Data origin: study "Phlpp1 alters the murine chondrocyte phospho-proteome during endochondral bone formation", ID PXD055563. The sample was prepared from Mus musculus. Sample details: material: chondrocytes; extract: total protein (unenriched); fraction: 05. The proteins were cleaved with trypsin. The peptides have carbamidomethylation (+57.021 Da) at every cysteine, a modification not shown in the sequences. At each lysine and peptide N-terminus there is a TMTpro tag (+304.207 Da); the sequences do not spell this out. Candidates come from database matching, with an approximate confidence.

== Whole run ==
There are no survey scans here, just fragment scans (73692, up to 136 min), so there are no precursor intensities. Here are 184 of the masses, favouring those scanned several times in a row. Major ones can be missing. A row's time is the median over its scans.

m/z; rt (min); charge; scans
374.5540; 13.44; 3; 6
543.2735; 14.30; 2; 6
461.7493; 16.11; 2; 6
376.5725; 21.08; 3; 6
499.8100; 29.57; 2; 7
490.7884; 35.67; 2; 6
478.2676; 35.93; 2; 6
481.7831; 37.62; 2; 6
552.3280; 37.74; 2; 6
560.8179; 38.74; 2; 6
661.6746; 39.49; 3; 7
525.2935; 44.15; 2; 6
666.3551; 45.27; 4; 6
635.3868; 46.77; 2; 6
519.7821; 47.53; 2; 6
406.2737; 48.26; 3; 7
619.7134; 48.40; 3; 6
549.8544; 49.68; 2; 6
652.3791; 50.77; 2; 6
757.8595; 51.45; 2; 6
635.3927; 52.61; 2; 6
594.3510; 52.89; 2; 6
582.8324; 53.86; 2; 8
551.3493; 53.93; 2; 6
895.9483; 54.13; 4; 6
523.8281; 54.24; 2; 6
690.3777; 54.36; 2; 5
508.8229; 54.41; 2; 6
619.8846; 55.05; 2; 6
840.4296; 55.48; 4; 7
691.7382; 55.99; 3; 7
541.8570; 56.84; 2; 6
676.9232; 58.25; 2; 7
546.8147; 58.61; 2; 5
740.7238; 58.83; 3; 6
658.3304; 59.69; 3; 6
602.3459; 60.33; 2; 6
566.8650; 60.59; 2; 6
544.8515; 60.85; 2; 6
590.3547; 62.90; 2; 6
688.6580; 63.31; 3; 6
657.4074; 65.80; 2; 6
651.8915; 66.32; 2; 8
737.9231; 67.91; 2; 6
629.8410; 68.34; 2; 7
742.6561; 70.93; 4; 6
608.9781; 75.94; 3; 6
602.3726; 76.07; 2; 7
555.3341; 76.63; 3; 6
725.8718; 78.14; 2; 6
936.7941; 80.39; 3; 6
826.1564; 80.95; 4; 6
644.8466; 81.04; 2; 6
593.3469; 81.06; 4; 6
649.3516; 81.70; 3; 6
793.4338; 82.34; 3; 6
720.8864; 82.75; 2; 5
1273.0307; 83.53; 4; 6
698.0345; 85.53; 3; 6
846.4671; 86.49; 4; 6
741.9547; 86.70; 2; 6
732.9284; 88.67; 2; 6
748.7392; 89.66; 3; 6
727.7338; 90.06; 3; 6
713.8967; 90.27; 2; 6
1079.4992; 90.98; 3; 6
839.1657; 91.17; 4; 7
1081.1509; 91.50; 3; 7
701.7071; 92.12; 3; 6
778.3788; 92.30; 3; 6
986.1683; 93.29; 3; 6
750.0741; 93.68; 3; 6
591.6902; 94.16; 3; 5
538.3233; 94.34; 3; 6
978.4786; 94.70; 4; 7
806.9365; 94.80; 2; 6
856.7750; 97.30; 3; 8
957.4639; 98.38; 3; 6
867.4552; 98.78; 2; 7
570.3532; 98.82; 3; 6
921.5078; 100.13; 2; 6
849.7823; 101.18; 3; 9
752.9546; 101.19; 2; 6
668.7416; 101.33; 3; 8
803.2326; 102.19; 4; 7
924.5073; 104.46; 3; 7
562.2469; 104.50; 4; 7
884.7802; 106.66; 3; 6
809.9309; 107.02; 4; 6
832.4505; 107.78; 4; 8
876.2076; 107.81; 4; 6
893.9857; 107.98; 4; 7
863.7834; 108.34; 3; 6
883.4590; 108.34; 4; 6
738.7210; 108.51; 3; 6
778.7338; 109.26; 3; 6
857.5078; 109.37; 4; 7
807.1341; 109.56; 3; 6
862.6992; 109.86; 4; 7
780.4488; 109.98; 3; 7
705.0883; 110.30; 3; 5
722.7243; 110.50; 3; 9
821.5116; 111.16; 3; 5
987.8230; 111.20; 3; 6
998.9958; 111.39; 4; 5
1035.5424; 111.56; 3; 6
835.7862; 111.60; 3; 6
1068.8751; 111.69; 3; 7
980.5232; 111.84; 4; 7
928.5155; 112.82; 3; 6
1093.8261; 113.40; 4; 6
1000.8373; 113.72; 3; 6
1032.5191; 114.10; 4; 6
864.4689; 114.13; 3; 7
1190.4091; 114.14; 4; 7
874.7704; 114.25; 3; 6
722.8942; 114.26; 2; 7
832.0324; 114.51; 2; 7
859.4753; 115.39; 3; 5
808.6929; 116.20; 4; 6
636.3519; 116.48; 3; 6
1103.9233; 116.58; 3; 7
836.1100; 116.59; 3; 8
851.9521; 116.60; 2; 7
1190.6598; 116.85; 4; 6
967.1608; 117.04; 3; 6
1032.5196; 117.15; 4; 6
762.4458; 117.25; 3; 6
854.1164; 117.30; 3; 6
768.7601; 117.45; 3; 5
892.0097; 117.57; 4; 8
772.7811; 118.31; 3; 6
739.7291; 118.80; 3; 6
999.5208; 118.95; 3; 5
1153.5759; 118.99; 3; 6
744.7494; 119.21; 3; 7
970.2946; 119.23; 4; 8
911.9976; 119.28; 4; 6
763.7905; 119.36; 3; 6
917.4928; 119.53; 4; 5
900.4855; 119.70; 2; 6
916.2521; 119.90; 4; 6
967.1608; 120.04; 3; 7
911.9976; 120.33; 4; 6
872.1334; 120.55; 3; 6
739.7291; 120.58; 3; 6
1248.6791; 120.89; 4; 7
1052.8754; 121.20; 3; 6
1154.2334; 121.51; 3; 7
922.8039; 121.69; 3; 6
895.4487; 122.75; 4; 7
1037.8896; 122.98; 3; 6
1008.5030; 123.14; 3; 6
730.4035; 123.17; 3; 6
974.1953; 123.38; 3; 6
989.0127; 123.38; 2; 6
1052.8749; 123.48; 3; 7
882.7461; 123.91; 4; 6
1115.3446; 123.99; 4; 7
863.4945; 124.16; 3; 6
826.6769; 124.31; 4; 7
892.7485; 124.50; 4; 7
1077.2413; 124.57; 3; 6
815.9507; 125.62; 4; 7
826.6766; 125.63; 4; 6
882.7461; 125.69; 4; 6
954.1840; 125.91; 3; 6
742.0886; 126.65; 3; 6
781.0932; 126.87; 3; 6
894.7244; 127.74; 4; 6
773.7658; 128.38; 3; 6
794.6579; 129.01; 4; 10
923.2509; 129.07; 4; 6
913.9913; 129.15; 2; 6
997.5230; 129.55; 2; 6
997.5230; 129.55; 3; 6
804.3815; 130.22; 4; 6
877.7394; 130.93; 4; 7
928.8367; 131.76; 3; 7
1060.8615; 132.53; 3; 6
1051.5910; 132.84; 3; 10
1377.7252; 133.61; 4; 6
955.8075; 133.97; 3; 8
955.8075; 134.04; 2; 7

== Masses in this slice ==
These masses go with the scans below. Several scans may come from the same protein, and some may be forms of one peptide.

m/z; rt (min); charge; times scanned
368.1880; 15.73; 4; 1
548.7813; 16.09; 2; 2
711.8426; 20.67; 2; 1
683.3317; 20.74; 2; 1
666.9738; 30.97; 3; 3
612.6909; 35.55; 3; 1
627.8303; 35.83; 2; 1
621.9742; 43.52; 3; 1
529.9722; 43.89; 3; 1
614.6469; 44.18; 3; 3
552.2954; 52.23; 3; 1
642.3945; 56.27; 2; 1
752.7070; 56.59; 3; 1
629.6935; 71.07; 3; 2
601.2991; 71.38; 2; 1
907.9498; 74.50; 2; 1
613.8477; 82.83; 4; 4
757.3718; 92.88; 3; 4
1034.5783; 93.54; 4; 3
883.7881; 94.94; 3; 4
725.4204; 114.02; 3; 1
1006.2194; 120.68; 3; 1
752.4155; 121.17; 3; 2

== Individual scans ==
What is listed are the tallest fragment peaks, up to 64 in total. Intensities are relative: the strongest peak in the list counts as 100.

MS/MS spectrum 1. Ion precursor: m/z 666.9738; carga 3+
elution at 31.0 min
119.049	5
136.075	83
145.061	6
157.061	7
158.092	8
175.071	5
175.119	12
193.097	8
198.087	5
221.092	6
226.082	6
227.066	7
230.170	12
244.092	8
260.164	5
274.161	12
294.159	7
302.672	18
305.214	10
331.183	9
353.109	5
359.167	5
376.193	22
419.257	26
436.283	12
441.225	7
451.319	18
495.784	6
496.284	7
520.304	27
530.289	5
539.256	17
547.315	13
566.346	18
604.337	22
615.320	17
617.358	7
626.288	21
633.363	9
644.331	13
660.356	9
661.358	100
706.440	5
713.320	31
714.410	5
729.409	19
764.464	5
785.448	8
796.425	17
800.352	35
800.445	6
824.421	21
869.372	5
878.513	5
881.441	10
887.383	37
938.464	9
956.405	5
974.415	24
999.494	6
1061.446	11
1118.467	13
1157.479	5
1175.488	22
Rank 1: NQGGYGGSSSSSSYGSGR
Conf.: almost certain, 99%
Runners-up: none
From: Heterogeneous nuclear ribonucleoprotein A1 (Hnrnpa1, P49312)
Annotation: 136.08 [imm. Y] | 145.06 [internal GS] | 157.06 [internal SS-H2O] | 158.09 [y1-NH3] | 175.07 [internal SS] | 175.12 [y1] | 193.10 [internal GY-CO] | 221.09 [internal GY] | 305.21 [intact tag] | 359.17 [y4-NH3] | 376.19 [y4] | 419.26 [b1] | 530.29 [b2-NH3] | 539.26 [y5] | 547.32 [b2] | 604.34 [b3] | 626.29 [y6] | 633.36 [a4] | 644.33 [b4-NH3] | 661.36 [b4] | 713.32 [y7] | 796.43 [a5] | 800.35 [y8] | 824.42 [b5] | 869.37 [y9-H2O] | 881.44 [b6] | 887.38 [y9] | 938.46 [b7] | 956.41 [y10-H2O] | 974.42 [y10] | 1061.45 [y11] | 1118.47 [y12] | 1157.48 [y13-H2O] | 1175.49 [y13]

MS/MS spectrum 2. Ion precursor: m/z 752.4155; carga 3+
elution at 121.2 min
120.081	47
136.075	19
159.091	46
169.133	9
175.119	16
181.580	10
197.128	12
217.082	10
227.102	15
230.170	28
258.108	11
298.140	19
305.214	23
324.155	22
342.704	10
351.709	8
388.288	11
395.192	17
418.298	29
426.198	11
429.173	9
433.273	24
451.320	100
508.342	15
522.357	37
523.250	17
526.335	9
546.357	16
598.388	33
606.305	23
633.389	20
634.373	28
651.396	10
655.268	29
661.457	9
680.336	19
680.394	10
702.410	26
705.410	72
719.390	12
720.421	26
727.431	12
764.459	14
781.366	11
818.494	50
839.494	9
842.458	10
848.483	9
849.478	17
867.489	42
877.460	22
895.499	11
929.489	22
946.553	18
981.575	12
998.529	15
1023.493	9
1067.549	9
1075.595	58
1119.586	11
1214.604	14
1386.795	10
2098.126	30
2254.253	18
Rank 1: ITDAIQEWVMNQAK
Conf.: almost certain, 99%
Runners-up: none
From: CTP synthase 2 (Ctps2, P70303)
Annotation: 159.09 [imm. W] | 305.21 [intact tag] | 418.30 [b1] | 451.32 [y1] | 522.36 [y2] | 633.39 [y3-NH3] | 634.37 [b3] | 705.41 [b4] | 764.46 [y4] | 818.49 [b5] | 895.50 [y5] | 946.55 [b6] | 1075.60 [b7]

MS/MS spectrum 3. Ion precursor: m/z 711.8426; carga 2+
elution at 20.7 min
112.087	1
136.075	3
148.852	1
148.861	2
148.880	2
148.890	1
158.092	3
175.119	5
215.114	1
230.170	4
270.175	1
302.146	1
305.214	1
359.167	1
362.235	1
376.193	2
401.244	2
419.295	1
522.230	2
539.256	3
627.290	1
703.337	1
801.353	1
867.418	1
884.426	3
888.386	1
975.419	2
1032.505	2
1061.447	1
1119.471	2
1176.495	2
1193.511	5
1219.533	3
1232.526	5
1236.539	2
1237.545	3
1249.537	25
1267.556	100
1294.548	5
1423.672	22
Compared with scan 1, this peptide measures about 576.23 Da lighter. The peaks in common include scan 1's y1, y4, y5 and y11. Shifted by that mass: scan 1's b7 to 362.24 (b1 here).
Rank 1: GSSSSSSYGSGR
Conf.: highly likely, 90%
Runners-up: none
From: Heterogeneous nuclear ribonucleoprotein A1 (Hnrnpa1, P49312)
Annotation: 112.09 [imm. R-NH3] | 136.08 [imm. Y] | 158.09 [y1-NH3] | 175.12 [y1] | 215.11 [y2-NH3] | 302.15 [y3-NH3] | 305.21 [intact tag] | 359.17 [y4-NH3] | 362.24 [b1] | 376.19 [y4] | 522.23 [y5-NH3] | 539.26 [y5] | 884.43 [b7] | 1061.45 [y11]

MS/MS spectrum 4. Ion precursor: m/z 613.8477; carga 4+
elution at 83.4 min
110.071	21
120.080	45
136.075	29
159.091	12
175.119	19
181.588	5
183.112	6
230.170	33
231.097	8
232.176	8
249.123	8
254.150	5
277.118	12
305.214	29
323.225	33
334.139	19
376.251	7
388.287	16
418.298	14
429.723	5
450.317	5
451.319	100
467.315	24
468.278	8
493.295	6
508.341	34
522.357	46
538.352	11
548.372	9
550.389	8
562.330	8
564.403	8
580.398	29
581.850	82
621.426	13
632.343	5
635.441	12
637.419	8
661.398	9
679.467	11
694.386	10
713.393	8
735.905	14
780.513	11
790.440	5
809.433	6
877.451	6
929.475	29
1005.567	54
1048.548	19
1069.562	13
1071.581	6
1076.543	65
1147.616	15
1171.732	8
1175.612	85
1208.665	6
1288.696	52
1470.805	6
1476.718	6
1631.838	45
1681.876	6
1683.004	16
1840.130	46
Rank 1: NSSHAGAFVIVTEEAIAK
Conf.: almost certain, 99%
Runners-up: none
From: Alanine--tRNA ligase, cytoplasmic (Aars1, Q8BGQ7)
Annotation: 110.07 [imm. H] | 120.08 [imm. F] | 305.21 [intact tag] | 429.72 [b6 2+] | 451.32 [y1] | 522.36 [y2] | 635.44 [y3] | 694.39 [b11 2+] | 735.91 [b12-H2O 2+] | 809.43 [b13 2+] | 929.48 [b7] | 1048.55 [a8] | 1076.54 [b8] | 1147.62 [a9] | 1175.61 [b9] | 1288.70 [b10] | 1470.81 [b12-H2O]

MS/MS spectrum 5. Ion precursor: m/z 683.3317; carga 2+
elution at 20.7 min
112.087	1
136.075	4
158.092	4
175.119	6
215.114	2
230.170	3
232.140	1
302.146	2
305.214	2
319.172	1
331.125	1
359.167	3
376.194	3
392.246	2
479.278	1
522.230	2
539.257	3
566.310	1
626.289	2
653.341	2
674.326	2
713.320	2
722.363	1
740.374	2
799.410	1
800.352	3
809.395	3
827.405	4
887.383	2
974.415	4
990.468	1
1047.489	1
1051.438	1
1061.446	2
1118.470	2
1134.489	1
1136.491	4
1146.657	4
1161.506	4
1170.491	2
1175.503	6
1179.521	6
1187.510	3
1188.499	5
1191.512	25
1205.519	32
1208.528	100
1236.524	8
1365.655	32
Compared with scan 3, the neutral mass is about 57.02 Da lighter. Recurring here: scan 3's y1, y4 and y5. Moved by the same mass: scan 3's b7 to 827.41 (b6 here).
Rank 1: SSSSSSYGSGR
Conf.: almost certain, 99%
Runners-up: none
From: Heterogeneous nuclear ribonucleoprotein A1 (Hnrnpa1, P49312)
Annotation: 112.09 [imm. R-NH3] | 136.08 [imm. Y] | 158.09 [y1-NH3] | 175.12 [y1] | 215.11 [y2-NH3] | 232.14 [y2] | 302.15 [y3-NH3] | 305.21 [intact tag] | 319.17 [y3] | 359.17 [y4-NH3] | 376.19 [y4] | 392.25 [b1] | 479.28 [b2] | 522.23 [y5-NH3] | 539.26 [y5] | 566.31 [b3] | 626.29 [y6] | 653.34 [b4] | 674.33 [precursor-H2O 2+] | 713.32 [y7] | 722.36 [b5-H2O] | 740.37 [b5] | 799.41 [a6] | 800.35 [y8] | 809.40 [b6-H2O] | 827.41 [b6] | 887.38 [y9] | 974.42 [y10] | 990.47 [b7] | 1047.49 [b8] | 1365.66 [precursor]

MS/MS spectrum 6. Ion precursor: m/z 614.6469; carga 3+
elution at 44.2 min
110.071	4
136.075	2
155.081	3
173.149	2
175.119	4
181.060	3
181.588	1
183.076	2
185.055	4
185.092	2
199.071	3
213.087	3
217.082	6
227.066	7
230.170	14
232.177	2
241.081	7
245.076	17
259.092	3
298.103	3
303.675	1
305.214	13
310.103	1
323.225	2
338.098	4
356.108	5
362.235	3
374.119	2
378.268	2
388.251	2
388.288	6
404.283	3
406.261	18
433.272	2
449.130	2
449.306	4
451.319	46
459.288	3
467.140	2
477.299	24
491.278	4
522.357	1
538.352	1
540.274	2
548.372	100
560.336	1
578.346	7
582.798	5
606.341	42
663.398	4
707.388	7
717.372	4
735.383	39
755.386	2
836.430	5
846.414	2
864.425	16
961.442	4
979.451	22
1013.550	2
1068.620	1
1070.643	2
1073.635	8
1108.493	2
Rank 1: TAEEEDEADPK
Conf.: almost certain, 99%
Runners-up: none
From: Ptms protein (Ptms, Q66JR8)
Annotation: 185.09 [internal DP-CO] | 213.09 [internal DP] | 217.08 [internal ED-CO] | 227.07 [internal ED-H2O] | 241.08 [internal EE-H2O] | 245.08 [internal ED] | 259.09 [internal EE] | 305.21 [intact tag] | 356.11 [internal EED-H2O] | 374.12 [internal EED] | 378.27 [a1] | 406.26 [b1] | 449.31 [a2] | 451.32 [y1] | 459.29 [b2-H2O] | 477.30 [b2] | 548.37 [y2] | 578.35 [a3] | 606.34 [b3] | 663.40 [y3] | 707.39 [a4] | 717.37 [b4-H2O] | 735.38 [b4] | 836.43 [a5] | 846.41 [b5-H2O] | 864.43 [b5] | 961.44 [b6-H2O] | 979.45 [b6] | 1108.49 [b7]

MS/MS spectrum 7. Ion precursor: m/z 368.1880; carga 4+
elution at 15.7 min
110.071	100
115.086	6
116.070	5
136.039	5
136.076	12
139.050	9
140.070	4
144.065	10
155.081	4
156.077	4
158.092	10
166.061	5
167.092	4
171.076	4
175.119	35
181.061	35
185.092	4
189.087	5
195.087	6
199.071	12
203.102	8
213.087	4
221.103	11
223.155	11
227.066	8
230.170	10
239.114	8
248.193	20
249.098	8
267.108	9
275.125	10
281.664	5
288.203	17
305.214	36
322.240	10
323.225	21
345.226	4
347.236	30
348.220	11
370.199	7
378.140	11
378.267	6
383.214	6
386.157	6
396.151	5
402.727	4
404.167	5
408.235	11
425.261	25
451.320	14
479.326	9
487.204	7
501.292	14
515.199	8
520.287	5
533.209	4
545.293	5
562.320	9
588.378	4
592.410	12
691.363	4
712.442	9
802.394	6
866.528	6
Rank 1: EDTEEHHLR
Conf.: almost certain, 99%
Runners-up: none
From: Heterogeneous nuclear ribonucleoprotein A1 (Hnrnpa1, P49312) (or a close relative)
Annotation: 110.07 [imm. H] | 158.09 [y1-NH3] | 175.12 [y1] | 281.66 [y4 2+] | 288.20 [y2] | 305.21 [intact tag] | 378.14 [internal EEH-H2O] | 386.16 [internal EHH-H2O] | 396.15 [internal EEH] | 404.17 [internal EHH] | 408.24 [y3-NH3] | 425.26 [y3] | 533.21 [internal EEHH] | 545.29 [y4-NH3] | 562.32 [y4] | 691.36 [y5] | 802.39 [y6-H2O]

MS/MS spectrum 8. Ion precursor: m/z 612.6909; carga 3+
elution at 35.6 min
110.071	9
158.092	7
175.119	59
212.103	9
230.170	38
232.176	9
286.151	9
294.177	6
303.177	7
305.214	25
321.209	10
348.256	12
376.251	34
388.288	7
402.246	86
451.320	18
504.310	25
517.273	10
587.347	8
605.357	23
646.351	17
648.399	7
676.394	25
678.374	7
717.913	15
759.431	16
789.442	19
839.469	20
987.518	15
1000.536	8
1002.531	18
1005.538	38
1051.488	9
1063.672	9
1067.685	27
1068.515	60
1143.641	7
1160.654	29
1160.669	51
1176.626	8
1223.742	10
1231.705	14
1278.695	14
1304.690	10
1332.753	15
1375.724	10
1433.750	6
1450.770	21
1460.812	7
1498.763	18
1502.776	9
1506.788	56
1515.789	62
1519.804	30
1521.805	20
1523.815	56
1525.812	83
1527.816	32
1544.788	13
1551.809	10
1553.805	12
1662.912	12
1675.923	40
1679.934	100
Rank 1: AQTAPNKDVQR
Conf.: almost certain, 99%
Runners-up: none
From: Alanine--tRNA ligase, cytoplasmic (Aars1, Q8BGQ7)
Annotation: 158.09 [y1-NH3] | 175.12 [y1] | 286.15 [y2-NH3] | 303.18 [y2] | 305.21 [intact tag] | 348.26 [a1] | 376.25 [b1] | 402.25 [y3] | 504.31 [b2] | 517.27 [y4] | 587.35 [b3-H2O] | 605.36 [b3] | 648.40 [a4] | 676.39 [b4] | 717.91 [b8 2+] | 759.43 [internal PNKD] | 1143.64 [y7-NH3] | 1160.67 [y7] | 1231.71 [y8] | 1332.75 [y9] | 1460.81 [y10]

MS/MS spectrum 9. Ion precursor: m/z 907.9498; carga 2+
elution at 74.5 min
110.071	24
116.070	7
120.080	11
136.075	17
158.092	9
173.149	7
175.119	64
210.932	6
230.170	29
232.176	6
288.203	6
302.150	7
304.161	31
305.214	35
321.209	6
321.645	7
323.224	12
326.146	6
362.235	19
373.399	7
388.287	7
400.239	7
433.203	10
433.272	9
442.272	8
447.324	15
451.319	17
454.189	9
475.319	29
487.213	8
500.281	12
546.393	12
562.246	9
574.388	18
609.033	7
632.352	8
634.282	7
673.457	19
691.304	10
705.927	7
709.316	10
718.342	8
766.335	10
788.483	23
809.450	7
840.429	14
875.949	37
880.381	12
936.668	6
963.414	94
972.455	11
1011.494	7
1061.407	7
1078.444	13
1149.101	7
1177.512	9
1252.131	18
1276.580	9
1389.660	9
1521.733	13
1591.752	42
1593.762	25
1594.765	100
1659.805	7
Rank 1: GLVVDM[Oxidation]NGFEEER
Conf.: almost certain, 99%
Runners-up: none
From: Alanine--tRNA ligase, cytoplasmic (Aars1, Q8BGQ7)
Annotation: 120.08 [imm. F] | 158.09 [y1-NH3] | 175.12 [y1] | 304.16 [y2] | 305.21 [intact tag] | 362.24 [b1] | 433.20 [y3] | 447.32 [a2] | 475.32 [b2] | 546.39 [a3] | 562.25 [y4] | 574.39 [b3] | 673.46 [b4] | 691.30 [y5-H2O] | 709.32 [y5] | 766.34 [y6] | 788.48 [b5] | 875.95 [precursor-CH4SO 2+] | 880.38 [y7] | 963.41 [y8-CH4SO] | 1078.44 [y9-CH4SO] | 1177.51 [y10-CH4SO] | 1276.58 [y11-CH4SO] | 1389.66 [y12-CH4SO]

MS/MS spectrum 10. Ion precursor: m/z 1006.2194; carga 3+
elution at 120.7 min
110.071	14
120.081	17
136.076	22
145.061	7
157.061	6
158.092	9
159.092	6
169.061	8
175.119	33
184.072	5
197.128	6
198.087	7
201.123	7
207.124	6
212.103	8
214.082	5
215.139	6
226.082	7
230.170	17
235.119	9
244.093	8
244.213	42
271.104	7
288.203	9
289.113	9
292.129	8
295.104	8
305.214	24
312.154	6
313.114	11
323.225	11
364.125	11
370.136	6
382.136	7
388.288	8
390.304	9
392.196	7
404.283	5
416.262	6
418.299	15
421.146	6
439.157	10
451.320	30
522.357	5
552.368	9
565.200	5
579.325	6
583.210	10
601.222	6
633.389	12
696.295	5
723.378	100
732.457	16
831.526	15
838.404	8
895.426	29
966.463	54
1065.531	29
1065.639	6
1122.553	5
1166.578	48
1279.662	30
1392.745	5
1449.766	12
Rank 1: TVQVVPHITDAIQEWVMN[Deamidated]QAK
Conf.: less likely, 30%
Runners-up: TVQVVPHITDAIQEWVMNQ[Deamidated]AK (less likely, 15%); TVQVVPHITDAIQ[Deamidated]EWVMNQAK (less likely, 15%)
From: CTP synthase 2 (Ctps2, P70303), if the peptide is right
Annotation, assuming the first: 110.07 [imm. H] | 159.09 [imm. W] | 305.21 [intact tag] | 451.32 [y1] | 522.36 [y2] | 633.39 [b3] | 732.46 [b4] | 831.53 [b5] | 1065.64 [b7]

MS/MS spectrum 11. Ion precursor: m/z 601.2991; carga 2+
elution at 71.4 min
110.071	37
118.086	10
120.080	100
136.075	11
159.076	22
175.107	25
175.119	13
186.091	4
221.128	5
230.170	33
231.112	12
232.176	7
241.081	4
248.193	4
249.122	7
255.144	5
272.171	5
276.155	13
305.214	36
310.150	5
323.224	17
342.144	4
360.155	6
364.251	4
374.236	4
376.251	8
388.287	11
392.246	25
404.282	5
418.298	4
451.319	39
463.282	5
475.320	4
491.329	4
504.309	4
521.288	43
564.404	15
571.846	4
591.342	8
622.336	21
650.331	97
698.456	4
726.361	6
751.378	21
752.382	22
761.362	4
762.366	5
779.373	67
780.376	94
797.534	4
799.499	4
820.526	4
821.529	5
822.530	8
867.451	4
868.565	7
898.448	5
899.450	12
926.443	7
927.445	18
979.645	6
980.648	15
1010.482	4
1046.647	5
Rank 1: SEEEFTGV
Conf.: almost certain, 99%
Runners-up: none
From: Swi5-dependent recombination DNA repair protein 1 homolog (Sfr1, Q8BP27)
Annotation: 118.09 [y1] | 120.08 [imm. F] | 159.08 [internal TG] | 175.11 [y2] | 221.13 [internal FT-CO] | 231.11 [internal FT-H2O] | 249.12 [internal FT] | 276.16 [y3] | 305.21 [intact tag] | 364.25 [a1] | 392.25 [b1] | 521.29 [b2] | 622.34 [a3] | 650.33 [b3] | 751.38 [a4] | 761.36 [b4-H2O] | 779.37 [b4] | 898.45 [a5] | 926.44 [b5]

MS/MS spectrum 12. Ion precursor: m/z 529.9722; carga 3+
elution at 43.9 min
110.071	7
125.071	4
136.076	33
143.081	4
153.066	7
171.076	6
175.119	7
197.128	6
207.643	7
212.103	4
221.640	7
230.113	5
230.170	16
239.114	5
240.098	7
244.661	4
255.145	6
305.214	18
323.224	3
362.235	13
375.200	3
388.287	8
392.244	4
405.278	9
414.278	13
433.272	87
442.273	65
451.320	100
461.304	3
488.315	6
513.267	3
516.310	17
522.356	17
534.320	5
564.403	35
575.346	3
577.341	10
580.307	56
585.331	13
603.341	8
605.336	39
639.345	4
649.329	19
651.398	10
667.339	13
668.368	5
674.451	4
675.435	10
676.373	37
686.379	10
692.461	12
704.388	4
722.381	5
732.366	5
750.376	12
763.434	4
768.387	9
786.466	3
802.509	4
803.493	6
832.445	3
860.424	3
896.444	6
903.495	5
Rank 1: GAM[Oxidation]STQQIK
Conf.: almost certain, 99%
Runners-up: none
From: Alanine--tRNA ligase, cytoplasmic (Aars1, Q8BGQ7)
Annotation: 212.10 [internal TQ-H2O] | 230.11 [internal TQ] | 305.21 [intact tag] | 362.24 [b1] | 405.28 [a2] | 433.27 [b2] | 451.32 [y1] | 516.31 [b3-CH4SO] | 564.40 [y2] | 580.31 [b3] | 603.34 [b4-CH4SO] | 639.35 [a4] | 649.33 [b4-H2O] | 667.34 [b4] | 674.45 [y3-H2O] | 675.44 [y3-NH3] | 692.46 [y3] | 704.39 [b5-CH4SO] | 750.38 [b5-H2O] | 768.39 [b5] | 802.51 [y4-H2O] | 803.49 [y4-NH3] | 832.45 [b6-CH4SO] | 896.44 [b6]

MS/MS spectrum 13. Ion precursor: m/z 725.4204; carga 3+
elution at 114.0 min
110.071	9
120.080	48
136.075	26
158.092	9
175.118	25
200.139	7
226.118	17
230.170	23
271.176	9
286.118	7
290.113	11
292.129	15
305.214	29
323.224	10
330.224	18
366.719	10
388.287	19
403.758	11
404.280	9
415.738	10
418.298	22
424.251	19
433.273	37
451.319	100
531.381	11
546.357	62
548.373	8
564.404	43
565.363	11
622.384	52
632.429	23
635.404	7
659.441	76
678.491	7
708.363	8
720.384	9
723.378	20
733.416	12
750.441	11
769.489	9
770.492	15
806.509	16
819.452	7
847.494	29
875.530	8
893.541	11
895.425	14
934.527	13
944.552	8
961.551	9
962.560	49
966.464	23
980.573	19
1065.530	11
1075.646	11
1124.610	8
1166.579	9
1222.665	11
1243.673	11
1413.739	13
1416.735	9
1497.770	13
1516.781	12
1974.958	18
Rank 1: QIIFSSLFSPQGNK
Conf.: almost certain, 99%
Runners-up: none
From: Integrator complex subunit 15 (Ints15, Q8BGA7)
Annotation: 120.08 [imm. F] | 226.12 [internal PQ] | 305.21 [intact tag] | 415.74 [y5-NH3 2+] | 424.25 [y5 2+] | 433.27 [b1] | 451.32 [y1] | 546.36 [b2] | 565.36 [y2] | 622.38 [y3] | 659.44 [b3] | 733.42 [y4-NH3] | 750.44 [y4] | 806.51 [b4] | 847.49 [y5] | 875.53 [b5-H2O] | 893.54 [b5] | 934.53 [y6] | 962.56 [b6-H2O] | 980.57 [b6] | 1075.65 [b7-H2O]

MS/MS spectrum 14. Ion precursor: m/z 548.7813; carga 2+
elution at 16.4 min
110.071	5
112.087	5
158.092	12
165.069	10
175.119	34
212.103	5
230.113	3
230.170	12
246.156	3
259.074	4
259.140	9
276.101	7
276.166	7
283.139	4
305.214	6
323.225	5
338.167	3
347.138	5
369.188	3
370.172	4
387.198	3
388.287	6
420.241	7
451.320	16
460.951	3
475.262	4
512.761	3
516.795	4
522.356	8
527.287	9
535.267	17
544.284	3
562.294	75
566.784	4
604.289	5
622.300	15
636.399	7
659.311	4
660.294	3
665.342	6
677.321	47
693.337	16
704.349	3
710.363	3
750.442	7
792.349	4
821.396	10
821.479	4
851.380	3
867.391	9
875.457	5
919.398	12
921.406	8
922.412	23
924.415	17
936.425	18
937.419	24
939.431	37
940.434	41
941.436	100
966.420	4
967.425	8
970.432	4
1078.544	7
Rank 1: DDSAQTR
Conf.: almost certain, 99%
Runners-up: none
From: E3 ubiquitin-protein ligase RING2 (Rnf2, Q9CQJ4)
Annotation: 112.09 [imm. R-NH3] | 158.09 [y1-NH3] | 175.12 [y1] | 259.14 [y2-NH3] | 276.17 [y2] | 305.21 [intact tag] | 387.20 [y3-NH3] | 420.24 [b1] | 475.26 [y4] | 535.27 [b2] | 544.28 [y5-H2O] | 562.29 [y5] | 604.29 [b3-H2O] | 622.30 [b3] | 659.31 [y6-H2O] | 660.29 [y6-NH3] | 665.34 [a4] | 677.32 [y6] | 693.34 [b4] | 821.40 [b5]

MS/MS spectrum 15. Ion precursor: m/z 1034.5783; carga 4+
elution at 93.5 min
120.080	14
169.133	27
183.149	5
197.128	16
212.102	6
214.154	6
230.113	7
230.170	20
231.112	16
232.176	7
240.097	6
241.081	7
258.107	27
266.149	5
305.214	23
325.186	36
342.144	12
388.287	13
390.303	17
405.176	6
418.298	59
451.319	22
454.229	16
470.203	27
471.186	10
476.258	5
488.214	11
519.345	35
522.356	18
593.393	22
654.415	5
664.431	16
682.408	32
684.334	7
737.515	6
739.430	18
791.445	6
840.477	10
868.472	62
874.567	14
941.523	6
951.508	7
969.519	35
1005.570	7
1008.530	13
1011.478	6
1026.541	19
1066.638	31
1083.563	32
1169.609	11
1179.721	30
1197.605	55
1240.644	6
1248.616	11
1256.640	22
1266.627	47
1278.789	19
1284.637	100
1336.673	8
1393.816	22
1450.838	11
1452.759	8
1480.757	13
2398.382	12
Rank 1: KAEEIVN[Deamidated]GMIEAAKPVYTQDCPLAAAK
Conf.: almost certain, 99%
Runners-up: none
From: Alanine--tRNA ligase, cytoplasmic (Aars1, Q8BGQ7)
Annotation: 305.21 [intact tag] | 451.32 [y1] | 522.36 [y2] | 593.39 [y3] | 664.43 [y4] | 737.52 [b1] | 791.45 [b9 2+] | 874.57 [y6] | 1066.64 [b4] | 1179.72 [b5] | 1278.79 [b6] | 1393.82 [b7] | 1450.84 [b8] | 2398.38 [b14]

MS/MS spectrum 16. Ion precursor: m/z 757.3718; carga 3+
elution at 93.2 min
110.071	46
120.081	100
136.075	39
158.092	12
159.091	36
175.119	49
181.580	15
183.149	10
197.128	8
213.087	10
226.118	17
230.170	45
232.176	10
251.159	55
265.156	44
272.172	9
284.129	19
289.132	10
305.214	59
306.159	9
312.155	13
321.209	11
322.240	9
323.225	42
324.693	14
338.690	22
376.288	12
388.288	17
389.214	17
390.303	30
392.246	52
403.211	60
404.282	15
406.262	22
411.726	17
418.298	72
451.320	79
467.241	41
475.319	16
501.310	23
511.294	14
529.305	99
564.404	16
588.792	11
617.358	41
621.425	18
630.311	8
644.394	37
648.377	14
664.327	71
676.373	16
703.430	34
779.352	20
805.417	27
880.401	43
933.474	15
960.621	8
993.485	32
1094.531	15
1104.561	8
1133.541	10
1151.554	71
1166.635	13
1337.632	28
Rank 1: SHFEQWGTLTDCVVMR
Conf.: almost certain, 99%
Runners-up: none
From: Heterogeneous nuclear ribonucleoprotein A1 (Hnrnpa1, P49312)
Annotation: 110.07 [imm. H] | 120.08 [imm. F] | 158.09 [y1-NH3] | 159.09 [imm. W] | 175.12 [y1] | 265.16 [b2 2+] | 289.13 [y2-NH3] | 305.21 [intact tag] | 306.16 [y2] | 338.69 [b3 2+] | 392.25 [b1] | 403.21 [b4 2+] | 467.24 [b5 2+] | 501.31 [a2] | 511.29 [b2-H2O] | 529.31 [b2] | 588.79 [b7 2+] | 630.31 [b8-H2O 2+] | 648.38 [a3] | 664.33 [y5] | 676.37 [b3] | 779.35 [y6] | 805.42 [b4] | 880.40 [y7] | 933.47 [b5] | 993.49 [y8] | 1094.53 [y9] | 1133.54 [y10-H2O] | 1151.55 [y10] | 1337.63 [y11]

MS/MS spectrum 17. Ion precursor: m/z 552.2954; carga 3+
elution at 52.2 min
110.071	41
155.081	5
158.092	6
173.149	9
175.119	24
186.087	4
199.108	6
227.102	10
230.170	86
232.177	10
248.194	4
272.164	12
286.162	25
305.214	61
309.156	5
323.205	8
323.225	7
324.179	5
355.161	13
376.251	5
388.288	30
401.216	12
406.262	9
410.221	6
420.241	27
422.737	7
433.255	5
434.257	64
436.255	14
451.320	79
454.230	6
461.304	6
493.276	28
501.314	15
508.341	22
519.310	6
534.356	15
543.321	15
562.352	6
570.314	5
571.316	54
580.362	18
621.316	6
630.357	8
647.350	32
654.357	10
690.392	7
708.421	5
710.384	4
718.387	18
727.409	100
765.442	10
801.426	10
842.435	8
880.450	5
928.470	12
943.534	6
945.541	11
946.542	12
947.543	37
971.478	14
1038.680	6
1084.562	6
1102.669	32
Rank 1: EHIEDPEQVVR
Conf.: almost certain, 99%
Runners-up: none
From: Deoxyhypusine hydroxylase (Dohh, Q99LN9)
Annotation: 110.07 [imm. H] | 158.09 [y1-NH3] | 175.12 [y1] | 286.16 [b2 2+] | 305.21 [intact tag] | 355.16 [internal PEQ] | 406.26 [a1] | 434.26 [b1] | 454.23 [internal PEQV] | 501.31 [y4] | 543.32 [a2] | 571.32 [b2] | 630.36 [y5] | 710.38 [y6-NH3] | 727.41 [y6] | 842.44 [y7] | 928.47 [b5] | 971.48 [y8] | 1084.56 [y9]

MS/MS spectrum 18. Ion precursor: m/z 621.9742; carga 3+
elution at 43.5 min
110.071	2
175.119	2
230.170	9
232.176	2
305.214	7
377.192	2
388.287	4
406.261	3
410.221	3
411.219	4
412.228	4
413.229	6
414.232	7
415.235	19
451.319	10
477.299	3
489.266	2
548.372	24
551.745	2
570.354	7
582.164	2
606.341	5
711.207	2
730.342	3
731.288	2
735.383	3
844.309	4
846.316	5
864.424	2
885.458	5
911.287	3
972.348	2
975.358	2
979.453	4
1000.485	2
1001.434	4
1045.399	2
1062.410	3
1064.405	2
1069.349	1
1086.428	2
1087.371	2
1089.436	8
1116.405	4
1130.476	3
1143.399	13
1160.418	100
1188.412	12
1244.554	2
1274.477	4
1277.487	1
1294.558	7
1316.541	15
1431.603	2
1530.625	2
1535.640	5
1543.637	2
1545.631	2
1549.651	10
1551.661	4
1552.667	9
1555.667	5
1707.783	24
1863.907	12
Relative to scan 6, the neutral mass is about 21.98 Da heavier. Recurring here: scan 6's b1, b2, b3, b4, b5, b6, y1 and y2.
Rank 1: TAEEEDEADPK and a sodium ion in place of a proton (+21.982 Da), position not fixed by the fragments
Conf.: highly likely, 90%
Runners-up: none
From: Ptms protein (Ptms, Q66JR8)
Annotation: 305.21 [intact tag] | 406.26 [b1] | 451.32 [y1] | 477.30 [b2] | 548.37 [y2] | 606.34 [b3] | 735.38 [b4] | 864.42 [b5] | 885.46 [y5] | 979.45 [b6] | 1000.49 [y6] | 1316.54 [b9] | 1863.91 [precursor]

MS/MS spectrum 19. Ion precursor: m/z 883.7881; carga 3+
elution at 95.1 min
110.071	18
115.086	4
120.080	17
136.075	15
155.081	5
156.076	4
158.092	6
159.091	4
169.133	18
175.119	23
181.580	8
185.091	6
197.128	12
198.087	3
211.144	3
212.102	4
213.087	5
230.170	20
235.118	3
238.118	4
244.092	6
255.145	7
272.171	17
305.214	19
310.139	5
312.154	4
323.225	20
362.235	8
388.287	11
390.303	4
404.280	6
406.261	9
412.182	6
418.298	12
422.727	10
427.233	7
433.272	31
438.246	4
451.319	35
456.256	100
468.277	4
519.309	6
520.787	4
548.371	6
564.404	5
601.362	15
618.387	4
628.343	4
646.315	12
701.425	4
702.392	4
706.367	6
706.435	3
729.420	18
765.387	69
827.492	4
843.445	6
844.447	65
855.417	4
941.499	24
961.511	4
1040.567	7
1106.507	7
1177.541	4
Rank 1: GAPAQDPVFTALAPEDPPDPSPR
Conf.: almost certain, 99%
Runners-up: none
From: UPF0449 protein C19orf25 homolog (Q9D7E4)
Annotation: 120.08 [imm. F] | 158.09 [y1-NH3] | 169.13 [internal PV-CO] | 175.12 [y1] | 185.09 [internal PS] | 197.13 [internal PV] | 213.09 [internal DP] | 244.09 [internal QD] | 255.15 [y2-NH3] | 272.17 [y2] | 305.21 [intact tag] | 310.14 [internal DPP] | 312.15 [internal DPV] | 362.24 [b1] | 412.18 [internal PAQD] | 433.27 [b2] | 438.25 [y4-H2O] | 456.26 [y4] | 601.36 [b4] | 701.43 [a5] | 729.42 [b5] | 765.39 [y7] | 844.45 [b6] | 941.50 [b7] | 1040.57 [b8] | 1106.51 [y10] | 1177.54 [y11]

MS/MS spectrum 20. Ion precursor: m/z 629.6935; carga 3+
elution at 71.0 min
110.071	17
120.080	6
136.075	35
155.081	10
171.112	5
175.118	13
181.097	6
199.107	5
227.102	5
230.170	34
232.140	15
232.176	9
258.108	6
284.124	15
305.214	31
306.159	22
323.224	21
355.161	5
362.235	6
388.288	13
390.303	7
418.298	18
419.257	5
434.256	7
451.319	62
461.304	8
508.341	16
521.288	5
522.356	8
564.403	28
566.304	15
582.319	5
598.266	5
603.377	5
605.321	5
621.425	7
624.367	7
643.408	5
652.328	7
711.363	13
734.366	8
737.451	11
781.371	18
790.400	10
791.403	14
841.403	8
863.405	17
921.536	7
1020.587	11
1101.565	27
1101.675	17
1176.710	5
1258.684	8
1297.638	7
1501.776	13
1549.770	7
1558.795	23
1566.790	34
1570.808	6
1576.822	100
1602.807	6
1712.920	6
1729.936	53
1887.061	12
Rank 1: NYEVRPEMLK
Conf.: almost certain, 99%
Runners-up: none
From: Nucleolar complex protein 3 homolog (Noc3l, Q8VI84)
Annotation: 136.08 [imm. Y] | 305.21 [intact tag] | 419.26 [b1] | 451.32 [y1] | 564.40 [y2] | 582.32 [b2] | 711.36 [b3] | 921.54 [y5] | 1176.71 [y7] | 1887.06 [precursor]

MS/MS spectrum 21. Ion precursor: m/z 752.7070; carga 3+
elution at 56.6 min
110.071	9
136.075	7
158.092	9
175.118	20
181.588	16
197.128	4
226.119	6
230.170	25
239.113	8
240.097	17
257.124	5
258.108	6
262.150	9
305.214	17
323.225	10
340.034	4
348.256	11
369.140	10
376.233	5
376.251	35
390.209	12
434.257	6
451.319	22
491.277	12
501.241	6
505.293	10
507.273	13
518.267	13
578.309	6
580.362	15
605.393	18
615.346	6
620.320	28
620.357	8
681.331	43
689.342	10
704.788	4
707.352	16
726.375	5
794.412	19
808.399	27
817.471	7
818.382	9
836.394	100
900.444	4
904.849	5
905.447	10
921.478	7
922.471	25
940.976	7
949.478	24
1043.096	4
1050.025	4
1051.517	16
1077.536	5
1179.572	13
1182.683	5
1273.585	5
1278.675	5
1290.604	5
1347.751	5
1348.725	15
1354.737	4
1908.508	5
Rank 1: AEDSEIQQEQIYQQSR
Conf.: almost certain, 99%
Runners-up: none
From: UPF0449 protein C19orf25 homolog (Q9D7E4)
Annotation: 136.08 [imm. Y] | 158.09 [y1-NH3] | 175.12 [y1] | 240.10 [internal QE-H2O] | 257.12 [internal QQ] | 258.11 [internal QE] | 262.15 [y2] | 305.21 [intact tag] | 348.26 [a1] | 376.25 [b1] | 390.21 [y3] | 501.24 [y4-NH3] | 505.29 [b2] | 518.27 [y4] | 620.32 [b3] | 681.33 [y5] | 689.34 [b4-H2O] | 707.35 [b4] | 794.41 [y6] | 808.40 [a5] | 818.38 [b5-H2O] | 836.39 [b5] | 905.45 [y7-NH3] | 921.48 [a6] | 922.47 [y7] | 949.48 [b6] | 1051.52 [y8] | 1077.54 [b7] | 1179.57 [y9] | 1290.60 [y10-NH3]

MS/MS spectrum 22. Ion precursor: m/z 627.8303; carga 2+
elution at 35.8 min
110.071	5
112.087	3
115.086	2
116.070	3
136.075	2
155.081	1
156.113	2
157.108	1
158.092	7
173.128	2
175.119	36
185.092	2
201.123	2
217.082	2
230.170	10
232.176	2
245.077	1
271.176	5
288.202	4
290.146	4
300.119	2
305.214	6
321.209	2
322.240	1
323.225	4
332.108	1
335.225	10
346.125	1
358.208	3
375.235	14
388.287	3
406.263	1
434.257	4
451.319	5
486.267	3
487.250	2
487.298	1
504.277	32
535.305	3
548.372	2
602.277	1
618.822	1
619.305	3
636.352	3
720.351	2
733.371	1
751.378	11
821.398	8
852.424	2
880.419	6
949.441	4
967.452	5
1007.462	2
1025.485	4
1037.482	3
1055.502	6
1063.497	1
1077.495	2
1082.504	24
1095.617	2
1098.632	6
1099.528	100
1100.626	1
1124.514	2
Rank 1: ETTDESLR
Conf.: almost certain, 99%
Runners-up: none
From: Heterogeneous nuclear ribonucleoprotein A1 (Hnrnpa1, P49312)
Annotation: 112.09 [imm. R-NH3] | 157.11 [y1-H2O] | 158.09 [y1-NH3] | 175.12 [y1] | 271.18 [y2-NH3] | 288.20 [y2] | 305.21 [intact tag] | 332.11 [internal DES] | 346.13 [internal TDE] | 358.21 [y3-NH3] | 375.24 [y3] | 406.26 [a1] | 434.26 [b1] | 486.27 [y4-H2O] | 487.25 [y4-NH3] | 504.28 [y4] | 535.31 [b2] | 602.28 [y5-NH3] | 618.82 [precursor-H2O 2+] | 619.31 [y5] | 636.35 [b3] | 720.35 [y6] | 733.37 [b4-H2O] | 751.38 [b4] | 821.40 [y7] | 852.42 [a5] | 880.42 [b5] | 949.44 [b6-H2O] | 967.45 [b6]

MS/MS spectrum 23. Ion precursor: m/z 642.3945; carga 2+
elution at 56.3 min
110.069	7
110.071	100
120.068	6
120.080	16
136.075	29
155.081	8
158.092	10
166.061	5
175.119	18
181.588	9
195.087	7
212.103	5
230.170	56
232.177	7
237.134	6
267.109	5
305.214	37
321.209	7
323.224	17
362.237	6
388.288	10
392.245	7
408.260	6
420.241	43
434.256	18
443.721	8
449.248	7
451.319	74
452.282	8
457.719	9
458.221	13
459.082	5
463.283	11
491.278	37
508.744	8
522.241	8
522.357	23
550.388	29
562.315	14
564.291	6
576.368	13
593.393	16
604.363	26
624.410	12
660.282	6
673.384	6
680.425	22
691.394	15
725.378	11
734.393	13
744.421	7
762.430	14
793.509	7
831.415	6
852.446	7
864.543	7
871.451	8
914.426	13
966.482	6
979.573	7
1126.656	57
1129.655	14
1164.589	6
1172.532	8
Rank 1: DALSAAK
Conf.: almost certain, 99%
Runners-up: none
From: Integrator complex subunit 15 (Ints15, Q8BGA7)
Annotation: 305.21 [intact tag] | 392.25 [a1] | 420.24 [b1] | 451.32 [y1] | 463.28 [a2] | 491.28 [b2] | 522.36 [y2] | 576.37 [a3] | 593.39 [y3] | 604.36 [b3] | 673.38 [b4-H2O] | 680.43 [y4] | 691.39 [b4] | 744.42 [b5-H2O] | 762.43 [b5] | 793.51 [y5] | 864.54 [y6]

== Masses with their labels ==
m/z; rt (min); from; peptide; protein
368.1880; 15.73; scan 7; EDTEEHHLR; Hnrnpa1 (or a close relative)
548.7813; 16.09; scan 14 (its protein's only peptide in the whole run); DDSAQTR; Rnf2 (rests on one peptide)
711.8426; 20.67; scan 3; GSSSSSSYGSGR; Hnrnpa1
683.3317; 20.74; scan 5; SSSSSSYGSGR; Hnrnpa1
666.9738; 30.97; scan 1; NQGGYGGSSSSSSYGSGR; Hnrnpa1
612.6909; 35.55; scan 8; AQTAPNKDVQR; Aars1
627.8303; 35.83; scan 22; ETTDESLR; Hnrnpa1
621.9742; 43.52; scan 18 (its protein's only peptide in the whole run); TAEEEDEADPK with a sodium ion in place of a proton (+21.982 Da) (unlocalised); Ptms (rests on one peptide)
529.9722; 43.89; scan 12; GAM[Oxidation]STQQIK; Aars1
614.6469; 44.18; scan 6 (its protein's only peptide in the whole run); TAEEEDEADPK; Ptms (rests on one peptide)
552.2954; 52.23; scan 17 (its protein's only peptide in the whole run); EHIEDPEQVVR; Dohh (rests on one peptide)
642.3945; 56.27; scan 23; DALSAAK; Ints15
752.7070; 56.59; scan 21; AEDSEIQQEQIYQQSR; UPF0449 protein C19orf25 homolog (Q9D7E4)
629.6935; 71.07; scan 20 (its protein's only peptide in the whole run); NYEVRPEMLK; Noc3l (rests on one peptide)
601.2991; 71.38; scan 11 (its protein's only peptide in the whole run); SEEEFTGV; Sfr1 (rests on one peptide)
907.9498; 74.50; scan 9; GLVVDM[Oxidation]NGFEEER; Aars1
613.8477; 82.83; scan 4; NSSHAGAFVIVTEEAIAK; Aars1
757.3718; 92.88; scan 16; SHFEQWGTLTDCVVMR; Hnrnpa1
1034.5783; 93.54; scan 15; KAEEIVN[Deamidated]GMIEAAKPVYTQDCPLAAAK; Aars1
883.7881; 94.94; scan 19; GAPAQDPVFTALAPEDPPDPSPR; UPF0449 protein C19orf25 homolog (Q9D7E4)
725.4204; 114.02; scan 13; QIIFSSLFSPQGNK; Ints15
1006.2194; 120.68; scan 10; TVQVVPHITDAIQEWVMN[Deamidated]QAK (only a guess); Ctps2, if the peptide is right
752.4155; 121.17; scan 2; ITDAIQEWVMNQAK; Ctps2

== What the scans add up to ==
- Scans 1, 3, 5, 7, 16 and 22: 6 peptides of Heterogeneous nuclear ribonucleoprotein A1 (Hnrnpa1, P49312). These scans cover residues 24-47, 114-122 and 301-318 of its 320 residues. 1 of the peptides could also come from a close relative.
- Scans 4, 8, 9, 12 and 15: 5 peptides of Alanine--tRNA ligase, cytoplasmic (Aars1, Q8BGQ7). These scans cover residues 433-445, 642-677, 730-747 and 783-793 of its 968 residues.
- Scans 13 and 23: 2 peptides of Integrator complex subunit 15 (Ints15, Q8BGA7). These scans cover residues 12-18 and 92-105 of its 448 residues.
- Scans 19 and 21: 2 peptides of UPF0449 protein C19orf25 homolog (Q9D7E4). These scans cover residues 29-67 of its 109 residues.